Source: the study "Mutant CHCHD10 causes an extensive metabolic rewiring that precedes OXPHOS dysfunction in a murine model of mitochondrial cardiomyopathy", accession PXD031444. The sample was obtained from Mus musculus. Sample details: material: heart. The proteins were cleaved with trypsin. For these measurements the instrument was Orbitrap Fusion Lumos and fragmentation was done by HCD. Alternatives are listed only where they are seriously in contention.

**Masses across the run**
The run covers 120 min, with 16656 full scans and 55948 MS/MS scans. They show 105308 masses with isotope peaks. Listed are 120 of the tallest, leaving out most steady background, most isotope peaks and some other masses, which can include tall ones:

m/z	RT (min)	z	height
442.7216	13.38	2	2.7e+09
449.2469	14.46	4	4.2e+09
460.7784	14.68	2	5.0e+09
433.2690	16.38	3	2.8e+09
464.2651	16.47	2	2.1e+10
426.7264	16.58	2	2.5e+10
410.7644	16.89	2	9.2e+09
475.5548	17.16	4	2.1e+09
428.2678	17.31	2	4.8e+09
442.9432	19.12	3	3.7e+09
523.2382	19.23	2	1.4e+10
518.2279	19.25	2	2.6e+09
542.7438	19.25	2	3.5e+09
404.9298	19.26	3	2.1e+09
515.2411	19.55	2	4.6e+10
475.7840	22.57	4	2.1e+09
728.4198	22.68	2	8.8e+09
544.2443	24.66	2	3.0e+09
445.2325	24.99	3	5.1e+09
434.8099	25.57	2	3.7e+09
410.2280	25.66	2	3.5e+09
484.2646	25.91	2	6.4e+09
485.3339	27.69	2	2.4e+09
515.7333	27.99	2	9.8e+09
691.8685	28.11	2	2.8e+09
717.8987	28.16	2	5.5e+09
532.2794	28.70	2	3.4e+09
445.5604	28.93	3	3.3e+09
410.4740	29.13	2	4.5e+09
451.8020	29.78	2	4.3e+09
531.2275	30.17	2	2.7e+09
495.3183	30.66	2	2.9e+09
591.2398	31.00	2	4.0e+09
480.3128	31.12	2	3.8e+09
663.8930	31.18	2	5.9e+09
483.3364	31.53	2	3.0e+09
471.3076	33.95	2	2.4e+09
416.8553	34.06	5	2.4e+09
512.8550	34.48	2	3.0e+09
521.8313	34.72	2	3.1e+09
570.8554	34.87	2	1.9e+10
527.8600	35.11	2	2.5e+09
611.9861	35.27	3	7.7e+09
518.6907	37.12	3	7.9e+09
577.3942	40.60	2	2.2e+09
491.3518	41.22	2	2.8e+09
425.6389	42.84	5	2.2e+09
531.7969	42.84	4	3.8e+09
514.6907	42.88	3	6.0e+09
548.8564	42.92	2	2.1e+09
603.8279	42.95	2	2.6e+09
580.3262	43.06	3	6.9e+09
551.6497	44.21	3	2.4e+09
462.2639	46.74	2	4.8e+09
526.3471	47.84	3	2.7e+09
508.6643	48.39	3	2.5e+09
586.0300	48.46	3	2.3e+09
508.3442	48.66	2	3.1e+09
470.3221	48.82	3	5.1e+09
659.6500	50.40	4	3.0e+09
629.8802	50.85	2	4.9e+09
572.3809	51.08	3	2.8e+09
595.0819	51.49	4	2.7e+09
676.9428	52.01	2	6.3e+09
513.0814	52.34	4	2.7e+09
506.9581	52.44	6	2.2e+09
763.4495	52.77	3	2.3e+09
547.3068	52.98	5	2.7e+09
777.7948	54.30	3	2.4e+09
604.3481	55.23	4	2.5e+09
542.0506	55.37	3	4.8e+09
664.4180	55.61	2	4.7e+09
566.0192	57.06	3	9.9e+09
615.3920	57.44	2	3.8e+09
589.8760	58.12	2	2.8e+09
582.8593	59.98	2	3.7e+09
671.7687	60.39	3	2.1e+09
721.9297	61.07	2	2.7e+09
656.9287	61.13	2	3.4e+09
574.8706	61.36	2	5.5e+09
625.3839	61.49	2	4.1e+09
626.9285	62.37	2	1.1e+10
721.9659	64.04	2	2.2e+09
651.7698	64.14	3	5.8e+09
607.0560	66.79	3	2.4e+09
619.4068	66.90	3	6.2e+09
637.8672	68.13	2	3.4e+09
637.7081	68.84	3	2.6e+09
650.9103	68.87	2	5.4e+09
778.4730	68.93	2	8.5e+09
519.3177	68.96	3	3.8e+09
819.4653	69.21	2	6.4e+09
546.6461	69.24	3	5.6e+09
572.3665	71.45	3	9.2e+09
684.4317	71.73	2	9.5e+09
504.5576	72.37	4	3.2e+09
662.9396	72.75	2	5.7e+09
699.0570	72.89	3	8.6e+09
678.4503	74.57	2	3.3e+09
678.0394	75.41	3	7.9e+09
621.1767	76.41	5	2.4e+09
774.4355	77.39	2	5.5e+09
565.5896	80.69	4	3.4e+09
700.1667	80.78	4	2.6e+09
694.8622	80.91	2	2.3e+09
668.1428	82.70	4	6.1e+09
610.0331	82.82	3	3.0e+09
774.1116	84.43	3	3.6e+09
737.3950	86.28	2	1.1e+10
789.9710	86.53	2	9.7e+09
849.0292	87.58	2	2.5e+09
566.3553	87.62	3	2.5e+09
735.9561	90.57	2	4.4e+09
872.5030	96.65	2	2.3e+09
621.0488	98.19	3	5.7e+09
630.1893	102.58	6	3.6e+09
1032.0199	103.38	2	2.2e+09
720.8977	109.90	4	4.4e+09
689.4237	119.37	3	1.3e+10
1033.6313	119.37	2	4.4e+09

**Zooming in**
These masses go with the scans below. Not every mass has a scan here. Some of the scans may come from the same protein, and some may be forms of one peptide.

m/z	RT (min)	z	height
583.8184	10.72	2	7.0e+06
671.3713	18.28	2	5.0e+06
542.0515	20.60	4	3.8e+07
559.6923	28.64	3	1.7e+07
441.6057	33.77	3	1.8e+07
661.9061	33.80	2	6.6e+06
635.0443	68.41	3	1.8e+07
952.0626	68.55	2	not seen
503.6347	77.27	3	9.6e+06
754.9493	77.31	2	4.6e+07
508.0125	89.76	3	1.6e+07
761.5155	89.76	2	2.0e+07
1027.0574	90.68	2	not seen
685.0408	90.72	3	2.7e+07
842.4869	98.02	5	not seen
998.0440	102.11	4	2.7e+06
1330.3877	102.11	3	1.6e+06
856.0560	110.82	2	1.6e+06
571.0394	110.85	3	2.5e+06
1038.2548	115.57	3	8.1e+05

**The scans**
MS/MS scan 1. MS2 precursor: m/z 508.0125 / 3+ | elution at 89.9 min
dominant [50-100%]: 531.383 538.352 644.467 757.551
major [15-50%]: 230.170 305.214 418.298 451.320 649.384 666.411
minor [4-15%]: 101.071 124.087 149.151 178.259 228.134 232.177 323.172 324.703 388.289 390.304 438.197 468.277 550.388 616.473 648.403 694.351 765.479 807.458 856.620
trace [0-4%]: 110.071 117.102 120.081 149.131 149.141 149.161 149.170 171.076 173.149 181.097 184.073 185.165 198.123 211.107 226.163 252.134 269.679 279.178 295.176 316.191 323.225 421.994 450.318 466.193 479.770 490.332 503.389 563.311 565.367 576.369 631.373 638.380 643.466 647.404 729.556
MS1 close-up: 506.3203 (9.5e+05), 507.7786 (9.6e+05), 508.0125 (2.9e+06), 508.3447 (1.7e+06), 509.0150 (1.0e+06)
Match: (+304.21)-LLLLVQSK(+304.21) (99%)
Protein: Nucleolar protein 3 (Nol3, Q9D1X0)
Identified fragments: {"101.071": "immonium Q", "226.163": "y1++", "228.134": "int. VQ", "269.679": "y2++", "305.214": "intact tag", "324.703": "y3-H2O++", "390.304": "a1", "418.298": "b1", "451.320": "y1", "503.389": "a2", "531.383": "b2", "538.352": "y2", "616.473": "a3", "644.467": "b3", "648.403": "y3-H2O", "649.384": "y3-NH3", "666.411": "y3", "729.556": "a4", "757.551": "b4", "765.479": "y4", "856.620": "b5"}

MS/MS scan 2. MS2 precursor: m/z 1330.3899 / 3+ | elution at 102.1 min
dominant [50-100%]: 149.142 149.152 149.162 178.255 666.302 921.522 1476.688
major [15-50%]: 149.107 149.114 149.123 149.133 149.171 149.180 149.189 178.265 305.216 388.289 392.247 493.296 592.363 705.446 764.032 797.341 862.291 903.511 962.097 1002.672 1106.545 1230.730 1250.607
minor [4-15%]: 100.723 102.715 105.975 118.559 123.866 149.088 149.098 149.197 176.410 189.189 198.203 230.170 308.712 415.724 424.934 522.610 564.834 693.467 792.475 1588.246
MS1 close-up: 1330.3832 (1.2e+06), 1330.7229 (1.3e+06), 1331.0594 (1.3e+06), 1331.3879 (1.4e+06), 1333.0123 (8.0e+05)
Match: (+304.21)-STVLSEPVLFLK(+304.21)PSTAYAPEGSPVLMPAYC(+57.02)R (90%)
Protein: Oxaloacetate tautomerase FAHD1, mitochondrial (Fahd1, Q8R0F8)
Identified fragments: {"305.216": "intact tag", "392.247": "b1", "493.296": "b2", "592.363": "b3", "666.302": "y5", "705.446": "b4", "792.475": "b5", "797.341": "y6", "903.511": "b6-H2O", "921.522": "b6", "962.097": "b12++", "1002.672": "int. PVLFLK(+304.21)", "1106.545": "y9", "1230.730": "b9", "1250.607": "y11", "1476.688": "y13"}

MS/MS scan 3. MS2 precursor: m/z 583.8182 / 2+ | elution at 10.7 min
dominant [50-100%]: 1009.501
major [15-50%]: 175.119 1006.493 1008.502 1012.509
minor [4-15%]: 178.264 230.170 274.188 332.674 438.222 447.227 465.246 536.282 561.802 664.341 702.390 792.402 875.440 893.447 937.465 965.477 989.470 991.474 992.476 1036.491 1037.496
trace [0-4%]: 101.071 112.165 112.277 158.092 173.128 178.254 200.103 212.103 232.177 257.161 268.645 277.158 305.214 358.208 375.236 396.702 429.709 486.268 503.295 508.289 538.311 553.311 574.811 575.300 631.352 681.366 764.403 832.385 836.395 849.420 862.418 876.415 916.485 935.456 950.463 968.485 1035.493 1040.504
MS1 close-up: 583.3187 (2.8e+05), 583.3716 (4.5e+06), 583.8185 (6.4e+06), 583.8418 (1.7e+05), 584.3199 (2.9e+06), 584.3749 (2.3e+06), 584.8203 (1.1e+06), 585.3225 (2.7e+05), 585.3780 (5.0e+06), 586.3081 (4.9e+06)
Match: (+304.21)-C(+57.02)AQQTVR (99%)
Protein: Nucleolar protein 3 (Nol3, Q9D1X0)
Identified fragments: {"101.071": "immonium Q", "158.092": "y1-NH3", "175.119": "y1", "257.161": "y2-NH3", "274.188": "y2", "305.214": "intact tag", "358.208": "y3-NH3", "375.236": "y3", "465.246": "b1", "486.268": "y4-NH3", "503.295": "y4", "508.289": "a2", "536.282": "b2", "574.811": "precursor-H2O++", "575.300": "precursor-NH3++", "631.352": "y5", "664.341": "b3", "702.390": "y6", "764.403": "a4", "792.402": "b4", "875.440": "b5-H2O", "876.415": "b5-NH3", "893.447": "b5"}

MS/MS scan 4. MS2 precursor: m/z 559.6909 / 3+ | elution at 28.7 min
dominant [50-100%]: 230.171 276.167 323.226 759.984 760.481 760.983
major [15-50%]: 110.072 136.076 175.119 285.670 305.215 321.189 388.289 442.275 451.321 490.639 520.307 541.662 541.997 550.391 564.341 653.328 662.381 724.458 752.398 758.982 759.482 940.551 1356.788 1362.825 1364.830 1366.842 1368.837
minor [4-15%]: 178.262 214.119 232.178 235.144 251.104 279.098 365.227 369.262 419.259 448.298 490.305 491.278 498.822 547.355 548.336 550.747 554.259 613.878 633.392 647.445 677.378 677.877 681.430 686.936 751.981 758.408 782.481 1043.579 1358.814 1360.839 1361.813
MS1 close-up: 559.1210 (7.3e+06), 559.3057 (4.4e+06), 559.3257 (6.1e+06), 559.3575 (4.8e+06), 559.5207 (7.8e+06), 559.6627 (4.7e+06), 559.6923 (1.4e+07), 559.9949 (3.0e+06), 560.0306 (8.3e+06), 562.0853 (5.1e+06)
Match: (+304.21)-K(+304.21)SATMVK(+304.21) (90%)
Protein: Peroxisomal acyl-coenzyme A oxidase 1 (Acox1, Q9R0H0)
Identified fragments: {"305.215": "intact tag", "369.262": "b1++", "448.298": "b3++", "451.321": "y1", "490.305": "b4-NH3++", "498.822": "b4++", "550.391": "y2", "564.341": "b5++", "613.878": "b6++", "681.430": "y3", "782.481": "y4", "940.551": "y6"}

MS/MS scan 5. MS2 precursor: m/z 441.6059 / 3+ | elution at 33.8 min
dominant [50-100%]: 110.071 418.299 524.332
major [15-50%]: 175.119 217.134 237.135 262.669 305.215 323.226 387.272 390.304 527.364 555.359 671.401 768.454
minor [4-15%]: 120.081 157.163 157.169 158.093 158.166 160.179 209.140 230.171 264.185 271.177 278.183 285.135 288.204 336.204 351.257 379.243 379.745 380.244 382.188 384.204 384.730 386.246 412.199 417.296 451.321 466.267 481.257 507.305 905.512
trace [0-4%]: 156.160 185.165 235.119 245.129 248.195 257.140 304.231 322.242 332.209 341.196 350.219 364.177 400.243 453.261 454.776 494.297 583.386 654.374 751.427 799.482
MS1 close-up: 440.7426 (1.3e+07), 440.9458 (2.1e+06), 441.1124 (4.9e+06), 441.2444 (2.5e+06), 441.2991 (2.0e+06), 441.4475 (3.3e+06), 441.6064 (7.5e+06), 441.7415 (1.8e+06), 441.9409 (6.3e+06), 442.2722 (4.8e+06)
Match: (+304.21)-LHPFHVIR (99%)
Protein: Large ribosomal subunit protein uL16 (Rpl10, Q6ZWV3) (or a close relative)
Identified fragments: {"110.071": "immonium H", "120.081": "immonium F", "158.093": "y1-NH3", "175.119": "y1", "209.140": "int. HV-CO", "217.134": "int. PF-CO", "235.119": "int. HP", "237.135": "int. HV", "245.129": "int. PF", "257.140": "int. FH-CO", "262.669": "y4++", "271.177": "y2-NH3", "278.183": "b2++", "285.135": "int. FH", "288.204": "y2", "305.215": "intact tag", "336.204": "y5++", "350.219": "int. HVI", "382.188": "int. HPF", "384.204": "int. FHV", "384.730": "y6++", "387.272": "y3", "390.304": "a1", "400.243": "b4++", "418.299": "b1", "453.261": "y7++", "481.257": "int. PFHV", "507.305": "y4-NH3", "524.332": "y4", "527.364": "a2", "555.359": "b2", "654.374": "y5-NH3", "671.401": "y5", "751.427": "y6-NH3", "768.454": "y6", "799.482": "b4", "905.512": "y7"}

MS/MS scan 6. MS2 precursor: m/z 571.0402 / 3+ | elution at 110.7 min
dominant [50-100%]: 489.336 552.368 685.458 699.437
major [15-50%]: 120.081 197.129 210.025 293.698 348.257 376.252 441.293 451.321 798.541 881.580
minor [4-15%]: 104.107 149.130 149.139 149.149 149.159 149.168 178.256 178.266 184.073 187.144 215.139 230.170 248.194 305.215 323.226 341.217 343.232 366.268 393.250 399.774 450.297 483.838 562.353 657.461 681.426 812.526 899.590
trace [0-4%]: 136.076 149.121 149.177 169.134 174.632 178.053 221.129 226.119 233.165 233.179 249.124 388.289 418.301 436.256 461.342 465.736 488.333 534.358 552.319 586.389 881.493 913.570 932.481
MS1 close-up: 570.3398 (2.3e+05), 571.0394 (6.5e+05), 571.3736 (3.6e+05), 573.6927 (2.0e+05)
Match: (+304.21)-ALPVLTLFTK(+304.21) (99%)
Protein: Glutaredoxin-like protein C5orf63 homolog (Q9CWB7)
Identified fragments: {"120.081": "immonium F", "169.134": "int. PV-CO", "187.144": "int. LT-CO", "197.129": "int. PV", "215.139": "int. LT", "221.129": "int. FT-CO", "249.124": "int. FT", "305.215": "intact tag", "341.217": "y3-H2O++", "348.257": "a1", "376.252": "b1", "451.321": "y1", "461.342": "a2", "489.336": "b2", "534.358": "y2-H2O", "552.368": "y2", "586.389": "b3", "657.461": "a4", "681.426": "y3-H2O", "685.458": "b4", "699.437": "y3", "798.541": "b5", "812.526": "y4", "881.580": "b6-H2O", "899.590": "b6", "913.570": "y5"}

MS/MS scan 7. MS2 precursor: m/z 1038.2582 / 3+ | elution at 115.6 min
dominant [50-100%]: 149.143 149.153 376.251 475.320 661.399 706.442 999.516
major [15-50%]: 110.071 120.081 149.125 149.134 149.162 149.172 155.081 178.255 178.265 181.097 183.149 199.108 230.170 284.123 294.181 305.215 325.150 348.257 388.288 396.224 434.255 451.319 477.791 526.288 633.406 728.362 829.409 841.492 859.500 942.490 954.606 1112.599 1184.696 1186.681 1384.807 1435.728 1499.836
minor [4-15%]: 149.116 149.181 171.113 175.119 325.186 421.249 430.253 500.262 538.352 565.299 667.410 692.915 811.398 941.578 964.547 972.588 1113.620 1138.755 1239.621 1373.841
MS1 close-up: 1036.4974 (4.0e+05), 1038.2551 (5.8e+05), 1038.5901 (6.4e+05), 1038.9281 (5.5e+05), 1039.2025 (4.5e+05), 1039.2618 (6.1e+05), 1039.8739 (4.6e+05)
Match: (+304.21)-AVWPTLVDINSLDSLTEAYK(+304.21)LR (99%)
Protein: Peroxisomal acyl-coenzyme A oxidase 1 (Acox1, Q9R0H0)
Identified fragments: {"175.119": "y1", "305.215": "intact tag", "348.257": "a1", "376.251": "b1", "475.320": "b2", "526.288": "int. PTLVD", "633.406": "a3", "661.399": "b3", "667.410": "int. AYK(+304.21)", "692.915": "y9++", "841.492": "b5-H2O", "859.500": "b5", "954.606": "y5", "972.588": "b6", "1184.696": "y7", "1186.681": "b8", "1384.807": "y9", "1499.836": "y10"}

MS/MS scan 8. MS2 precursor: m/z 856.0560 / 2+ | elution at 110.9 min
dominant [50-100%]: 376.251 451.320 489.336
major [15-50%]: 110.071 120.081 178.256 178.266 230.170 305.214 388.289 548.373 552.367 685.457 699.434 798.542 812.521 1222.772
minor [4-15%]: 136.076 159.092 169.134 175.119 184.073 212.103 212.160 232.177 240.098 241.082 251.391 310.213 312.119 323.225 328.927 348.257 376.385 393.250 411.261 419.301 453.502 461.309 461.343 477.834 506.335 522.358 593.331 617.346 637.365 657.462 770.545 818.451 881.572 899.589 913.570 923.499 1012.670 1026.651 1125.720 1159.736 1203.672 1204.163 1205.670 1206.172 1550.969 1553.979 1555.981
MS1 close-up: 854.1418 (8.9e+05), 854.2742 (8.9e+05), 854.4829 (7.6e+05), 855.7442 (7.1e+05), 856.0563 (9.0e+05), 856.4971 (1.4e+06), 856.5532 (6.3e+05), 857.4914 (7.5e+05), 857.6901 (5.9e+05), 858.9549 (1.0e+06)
Same neutral mass as scan 6, at another charge and at about the same time. The peaks in common include scan 6's b4, b5, b6, y1, y2, y3, y4 and y5.
Match: (+304.21)-ALPVLTLFTK(+304.21) (99%)
Protein: Glutaredoxin-like protein C5orf63 homolog (Q9CWB7)
Identified fragments: {"120.081": "immonium F", "305.214": "intact tag", "310.213": "int. LPV", "348.257": "a1", "376.251": "b1", "411.261": "int. PVLT", "451.320": "y1", "461.343": "a2", "489.336": "b2", "552.367": "y2", "657.462": "a4", "685.457": "b4", "699.434": "y3", "770.545": "a5", "798.542": "b5", "812.521": "y4", "881.572": "b6-H2O", "899.589": "b6", "913.570": "y5", "1012.670": "b7", "1026.651": "y6", "1125.720": "y7", "1159.736": "b8", "1222.772": "y8"}

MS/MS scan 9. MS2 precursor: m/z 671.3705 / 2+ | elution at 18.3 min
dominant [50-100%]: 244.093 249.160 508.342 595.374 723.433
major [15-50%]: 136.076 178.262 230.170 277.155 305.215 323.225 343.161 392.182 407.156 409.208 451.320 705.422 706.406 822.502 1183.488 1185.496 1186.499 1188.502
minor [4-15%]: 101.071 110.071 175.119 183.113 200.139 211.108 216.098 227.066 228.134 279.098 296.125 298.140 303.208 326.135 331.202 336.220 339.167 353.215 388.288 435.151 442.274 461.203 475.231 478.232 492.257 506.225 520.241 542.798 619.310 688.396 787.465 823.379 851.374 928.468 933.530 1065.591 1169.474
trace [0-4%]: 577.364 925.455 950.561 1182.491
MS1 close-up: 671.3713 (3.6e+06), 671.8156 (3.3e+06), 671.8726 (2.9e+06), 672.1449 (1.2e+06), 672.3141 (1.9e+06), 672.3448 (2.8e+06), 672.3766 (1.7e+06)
Match: IYDQVQSGK(+304.21) (99%)
Protein: Peroxisomal acyl-coenzyme A oxidase 1 (Acox1, Q9R0H0)
Identified fragments: {"101.071": "immonium Q", "136.076": "immonium Y", "200.139": "int. QV-CO", "216.098": "int. QS", "228.134": "int. QV", "244.093": "int. DQ", "249.160": "a2", "277.155": "b2", "279.098": "int. YD", "305.215": "intact tag", "343.161": "int. DQV", "353.215": "y4-H2O++", "392.182": "b3", "407.156": "int. YDQ", "451.320": "y1", "506.225": "int. YDQV", "508.342": "y2", "520.241": "b4", "577.364": "y3-H2O", "595.374": "y3", "619.310": "b5", "705.422": "y4-H2O", "706.406": "y4-NH3", "723.433": "y4", "822.502": "y5", "933.530": "y6-NH3", "950.561": "y6", "1065.591": "y7"}

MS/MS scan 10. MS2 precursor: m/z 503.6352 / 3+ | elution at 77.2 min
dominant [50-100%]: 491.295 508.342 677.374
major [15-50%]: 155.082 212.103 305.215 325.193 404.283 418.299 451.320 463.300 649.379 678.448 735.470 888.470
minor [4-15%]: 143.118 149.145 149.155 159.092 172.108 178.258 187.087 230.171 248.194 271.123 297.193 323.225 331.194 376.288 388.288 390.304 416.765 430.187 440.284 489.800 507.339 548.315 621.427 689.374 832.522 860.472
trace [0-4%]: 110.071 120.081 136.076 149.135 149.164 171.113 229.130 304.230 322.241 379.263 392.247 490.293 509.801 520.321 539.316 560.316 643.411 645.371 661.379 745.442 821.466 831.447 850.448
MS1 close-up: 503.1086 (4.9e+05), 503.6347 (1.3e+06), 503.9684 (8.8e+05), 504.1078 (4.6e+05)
Match: (+304.21)-WWPGGLGK(+304.21) (99%)
Protein: Peroxisomal acyl-coenzyme A oxidase 1 (Acox1, Q9R0H0)
Identified fragments: {"143.118": "int. GL-CO", "155.082": "int. PG", "159.092": "immonium W", "171.113": "int. GL", "212.103": "int. PGG", "305.215": "intact tag", "416.765": "y6++", "451.320": "y1", "463.300": "a1", "491.295": "b1", "508.342": "y2", "509.801": "y7++", "621.427": "y3", "649.379": "a2", "677.374": "b2", "678.448": "y4", "735.470": "y5", "831.447": "b4", "832.522": "y6", "860.472": "a5", "888.470": "b5"}

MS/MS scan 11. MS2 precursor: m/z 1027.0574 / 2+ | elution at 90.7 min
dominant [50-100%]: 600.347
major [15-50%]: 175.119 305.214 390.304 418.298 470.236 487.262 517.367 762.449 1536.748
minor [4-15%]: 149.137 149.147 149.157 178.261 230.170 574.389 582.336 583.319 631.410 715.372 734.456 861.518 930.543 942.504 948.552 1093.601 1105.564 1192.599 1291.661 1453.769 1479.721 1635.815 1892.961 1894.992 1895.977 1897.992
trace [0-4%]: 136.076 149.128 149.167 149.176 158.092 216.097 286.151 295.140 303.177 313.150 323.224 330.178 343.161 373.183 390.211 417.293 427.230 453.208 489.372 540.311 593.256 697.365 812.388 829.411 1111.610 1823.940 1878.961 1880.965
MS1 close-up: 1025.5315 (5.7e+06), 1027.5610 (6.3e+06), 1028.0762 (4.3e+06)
Match: (+304.21)-LVGGMVSYLNDLPSQR (99%)
Protein: Peroxisomal acyl-coenzyme A oxidase 1 (Acox1, Q9R0H0)
Identified fragments: {"136.076": "immonium Y", "158.092": "y1-NH3", "175.119": "y1", "216.097": "int. SQ", "286.151": "y2-NH3", "295.140": "int. PSQ-H2O", "303.177": "y2", "305.214": "intact tag", "313.150": "int. PSQ", "343.161": "int. LND", "373.183": "y3-NH3", "390.211": "y3", "390.304": "a1", "418.298": "b1", "470.236": "y4-NH3", "487.262": "y4", "489.372": "a2", "517.367": "b2", "574.389": "b3", "582.336": "y5-H2O", "583.319": "y5-NH3", "600.347": "y5", "631.410": "b4", "697.365": "y6-H2O", "715.372": "y6", "734.456": "a5", "762.449": "b5", "812.388": "y7-NH3", "829.411": "y7", "861.518": "b6", "930.543": "b7-H2O", "942.504": "y8", "948.552": "b7", "1093.601": "b8-H2O", "1105.564": "y9", "1111.610": "b8", "1192.599": "y10", "1291.661": "y11", "1453.769": "b11", "1479.721": "y13", "1536.748": "y14", "1635.815": "y15"}

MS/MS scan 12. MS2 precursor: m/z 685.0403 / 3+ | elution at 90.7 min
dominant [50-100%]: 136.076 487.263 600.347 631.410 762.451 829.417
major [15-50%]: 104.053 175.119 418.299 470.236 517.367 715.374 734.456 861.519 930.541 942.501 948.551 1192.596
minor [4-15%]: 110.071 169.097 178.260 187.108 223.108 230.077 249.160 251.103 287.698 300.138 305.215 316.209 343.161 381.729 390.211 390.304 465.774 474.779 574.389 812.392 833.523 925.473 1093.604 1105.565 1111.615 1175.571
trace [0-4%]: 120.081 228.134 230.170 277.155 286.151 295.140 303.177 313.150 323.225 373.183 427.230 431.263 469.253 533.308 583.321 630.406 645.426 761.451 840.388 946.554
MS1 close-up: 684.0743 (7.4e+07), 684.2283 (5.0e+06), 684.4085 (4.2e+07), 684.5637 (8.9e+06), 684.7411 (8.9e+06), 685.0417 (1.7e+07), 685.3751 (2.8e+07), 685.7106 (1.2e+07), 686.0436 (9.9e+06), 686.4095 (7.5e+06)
The same neutral mass as scan 11, at another charge and at about the same time. Recurring here: scan 11's y3, y4, y5, y6, y7, y8, y9 and y10.
Match: (+304.21)-LVGGMVSYLNDLPSQR (99%)
Protein: Peroxisomal acyl-coenzyme A oxidase 1 (Acox1, Q9R0H0)
Identified fragments: {"104.053": "immonium M", "136.076": "immonium Y", "169.097": "int. VS-H2O", "175.119": "y1", "187.108": "int. VS", "223.108": "int. SY-CO", "228.134": "int. LN", "230.077": "int. ND", "249.160": "int. YL-CO", "251.103": "int. SY", "277.155": "int. YL", "286.151": "y2-NH3", "295.140": "int. PSQ-H2O", "303.177": "y2", "305.215": "intact tag", "313.150": "int. PSQ", "343.161": "int. LND", "373.183": "y3-NH3", "390.211": "y3", "390.304": "a1", "418.299": "b1", "469.253": "y4-H2O", "470.236": "y4-NH3", "487.263": "y4", "517.367": "b2", "574.389": "b3", "583.321": "y5-NH3", "600.347": "y5", "631.410": "b4", "715.374": "y6", "734.456": "a5", "762.451": "b5", "812.392": "y7-NH3", "829.417": "y7", "833.523": "a6", "861.519": "b6", "925.473": "y8-NH3", "930.541": "b7-H2O", "942.501": "y8", "948.551": "b7", "1093.604": "b8-H2O", "1105.565": "y9", "1111.615": "b8", "1175.571": "y10-NH3", "1192.596": "y10"}

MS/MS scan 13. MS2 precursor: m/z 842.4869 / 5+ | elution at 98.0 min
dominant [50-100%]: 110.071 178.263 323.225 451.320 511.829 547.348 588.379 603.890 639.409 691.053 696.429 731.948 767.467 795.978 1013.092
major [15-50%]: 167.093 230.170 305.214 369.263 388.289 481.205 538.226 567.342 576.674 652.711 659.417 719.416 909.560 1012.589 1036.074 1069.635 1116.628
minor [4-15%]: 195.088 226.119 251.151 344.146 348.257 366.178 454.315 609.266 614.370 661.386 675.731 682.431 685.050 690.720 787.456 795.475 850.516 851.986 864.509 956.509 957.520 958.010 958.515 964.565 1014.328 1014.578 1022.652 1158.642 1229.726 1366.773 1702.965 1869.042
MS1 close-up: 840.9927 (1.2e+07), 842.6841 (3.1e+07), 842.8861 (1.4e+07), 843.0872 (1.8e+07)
Match: no peptide assigned

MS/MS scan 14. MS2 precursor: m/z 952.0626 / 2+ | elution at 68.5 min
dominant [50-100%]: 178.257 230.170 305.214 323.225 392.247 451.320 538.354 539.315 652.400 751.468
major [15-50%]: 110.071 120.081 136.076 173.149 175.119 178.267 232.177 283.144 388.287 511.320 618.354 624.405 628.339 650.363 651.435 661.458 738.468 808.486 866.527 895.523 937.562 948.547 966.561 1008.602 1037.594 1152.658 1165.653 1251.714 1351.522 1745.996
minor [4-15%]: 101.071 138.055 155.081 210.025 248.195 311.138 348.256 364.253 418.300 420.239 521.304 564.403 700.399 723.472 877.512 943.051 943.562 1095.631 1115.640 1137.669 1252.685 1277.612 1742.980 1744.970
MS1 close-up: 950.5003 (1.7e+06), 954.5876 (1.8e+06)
Match: (+304.21)-SFLVGSAAQSLSK(+304.21) (99%)
Protein: Peroxisomal acyl-coenzyme A oxidase 1 (Acox1, Q9R0H0)
Identified fragments: {"101.071": "immonium Q", "120.081": "immonium F", "305.214": "intact tag", "364.253": "a1", "392.247": "b1", "451.320": "y1", "511.320": "a2", "521.304": "b2-H2O", "538.354": "y2", "539.315": "b2", "624.405": "a3", "651.435": "y3", "652.400": "b3", "723.472": "a4", "738.468": "y4", "751.468": "b4", "808.486": "b5", "866.527": "y5", "877.512": "b6-H2O", "895.523": "b6", "937.562": "y6", "943.051": "precursor-H2O++", "948.547": "b7-H2O", "966.561": "b7", "1008.602": "y7", "1037.594": "b8", "1095.631": "y8", "1152.658": "y9", "1165.653": "b9", "1251.714": "y10", "1252.685": "b10"}

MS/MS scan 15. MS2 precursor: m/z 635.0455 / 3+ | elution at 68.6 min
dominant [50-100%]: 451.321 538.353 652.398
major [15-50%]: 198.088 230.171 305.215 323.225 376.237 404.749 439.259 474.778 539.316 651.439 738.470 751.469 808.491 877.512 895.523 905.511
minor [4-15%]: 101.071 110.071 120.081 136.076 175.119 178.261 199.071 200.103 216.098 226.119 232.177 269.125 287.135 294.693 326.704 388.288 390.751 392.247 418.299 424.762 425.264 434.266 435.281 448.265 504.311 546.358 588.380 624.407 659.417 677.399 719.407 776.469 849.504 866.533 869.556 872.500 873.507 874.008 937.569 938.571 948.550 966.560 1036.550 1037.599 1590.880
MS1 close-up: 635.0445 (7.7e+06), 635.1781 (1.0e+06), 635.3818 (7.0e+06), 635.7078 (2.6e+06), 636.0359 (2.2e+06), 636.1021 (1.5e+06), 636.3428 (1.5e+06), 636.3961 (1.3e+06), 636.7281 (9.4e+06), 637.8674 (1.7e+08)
Same neutral mass as scan 14, in a different charge state and at about the same time. Shared peaks include scan 14's b7, b8, y1, y2, y3, y4, y5 and y6.
Match: (+304.21)-SFLVGSAAQSLSK(+304.21) (99%)
Protein: Peroxisomal acyl-coenzyme A oxidase 1 (Acox1, Q9R0H0)
Identified fragments: {"101.071": "immonium Q", "120.081": "immonium F", "198.088": "int. QS-H2O", "200.103": "int. AQ", "216.098": "int. QS", "269.125": "int. AQS-H2O", "287.135": "int. AQS", "305.215": "intact tag", "392.247": "b1", "424.762": "y5-H2O++", "425.264": "y5-H2O++ 13C", "451.321": "y1", "538.353": "y2", "539.316": "b2", "624.407": "a3", "651.439": "y3", "652.398": "b3", "738.470": "y4", "751.469": "b4", "808.491": "b5", "849.504": "y5-NH3", "866.533": "y5", "877.512": "b6-H2O", "895.523": "b6", "937.569": "y6", "938.571": "a7", "948.550": "b7-H2O", "966.560": "b7", "1037.599": "b8"}
Probably mixed in: (+304.21)-LQMVEMPLAHK(+304.21) (3+, m/z 635.70): b2 546.358, y2 588.380, y3 659.417, b3 677.399, b4 776.469, y5 869.556, b5 905.511, b6 1036.550

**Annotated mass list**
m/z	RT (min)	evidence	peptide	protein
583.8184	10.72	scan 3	(+304.21)-C(+57.02)AQQTVR	Nol3
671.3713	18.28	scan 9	IYDQVQSGK(+304.21)	Acox1
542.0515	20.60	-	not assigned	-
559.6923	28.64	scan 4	(+304.21)-K(+304.21)SATMVK(+304.21)	Acox1
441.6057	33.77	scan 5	(+304.21)-LHPFHVIR	Rpl10 (or a close relative)
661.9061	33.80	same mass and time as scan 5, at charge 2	(+304.21)-LHPFHVIR	Rpl10 (or a close relative)
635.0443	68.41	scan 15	(+304.21)-SFLVGSAAQSLSK(+304.21)	Acox1
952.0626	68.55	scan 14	(+304.21)-SFLVGSAAQSLSK(+304.21)	Acox1
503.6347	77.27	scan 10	(+304.21)-WWPGGLGK(+304.21)	Acox1
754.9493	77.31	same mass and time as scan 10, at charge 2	(+304.21)-WWPGGLGK(+304.21)	Acox1
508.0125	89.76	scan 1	(+304.21)-LLLLVQSK(+304.21)	Nol3
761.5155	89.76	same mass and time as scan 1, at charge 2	(+304.21)-LLLLVQSK(+304.21)	Nol3
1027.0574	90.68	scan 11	(+304.21)-LVGGMVSYLNDLPSQR	Acox1
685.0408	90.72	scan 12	(+304.21)-LVGGMVSYLNDLPSQR	Acox1
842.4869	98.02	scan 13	not assigned	-
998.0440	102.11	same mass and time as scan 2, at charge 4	(+304.21)-STVLSEPVLFLK(+304.21)PSTAYAPEGSPVLMPAYC(+57.02)R	Fahd1
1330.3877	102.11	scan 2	(+304.21)-STVLSEPVLFLK(+304.21)PSTAYAPEGSPVLMPAYC(+57.02)R	Fahd1
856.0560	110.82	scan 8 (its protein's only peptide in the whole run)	(+304.21)-ALPVLTLFTK(+304.21)	Glutaredoxin-like protein C5orf63 homolog (Q9CWB7) (rests on one peptide)
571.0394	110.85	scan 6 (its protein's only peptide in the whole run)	(+304.21)-ALPVLTLFTK(+304.21)	Glutaredoxin-like protein C5orf63 homolog (Q9CWB7) (rests on one peptide)
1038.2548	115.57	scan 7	(+304.21)-AVWPTLVDINSLDSLTEAYK(+304.21)LR	Acox1

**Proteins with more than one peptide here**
- Scans 1 and 3: 2 peptides of Nucleolar protein 3 (Nol3, Q9D1X0). These scans cover residues 61-68 and 79-85 of its 220 residues.
- Scans 4, 7, 9, 10, 11, 12, 14 and 15: 6 peptides of Peroxisomal acyl-coenzyme A oxidase 1 (Acox1, Q9R0H0). These scans cover residues 66-72, 175-182, 283-295, 438-462 and 469-490 of its 661 residues.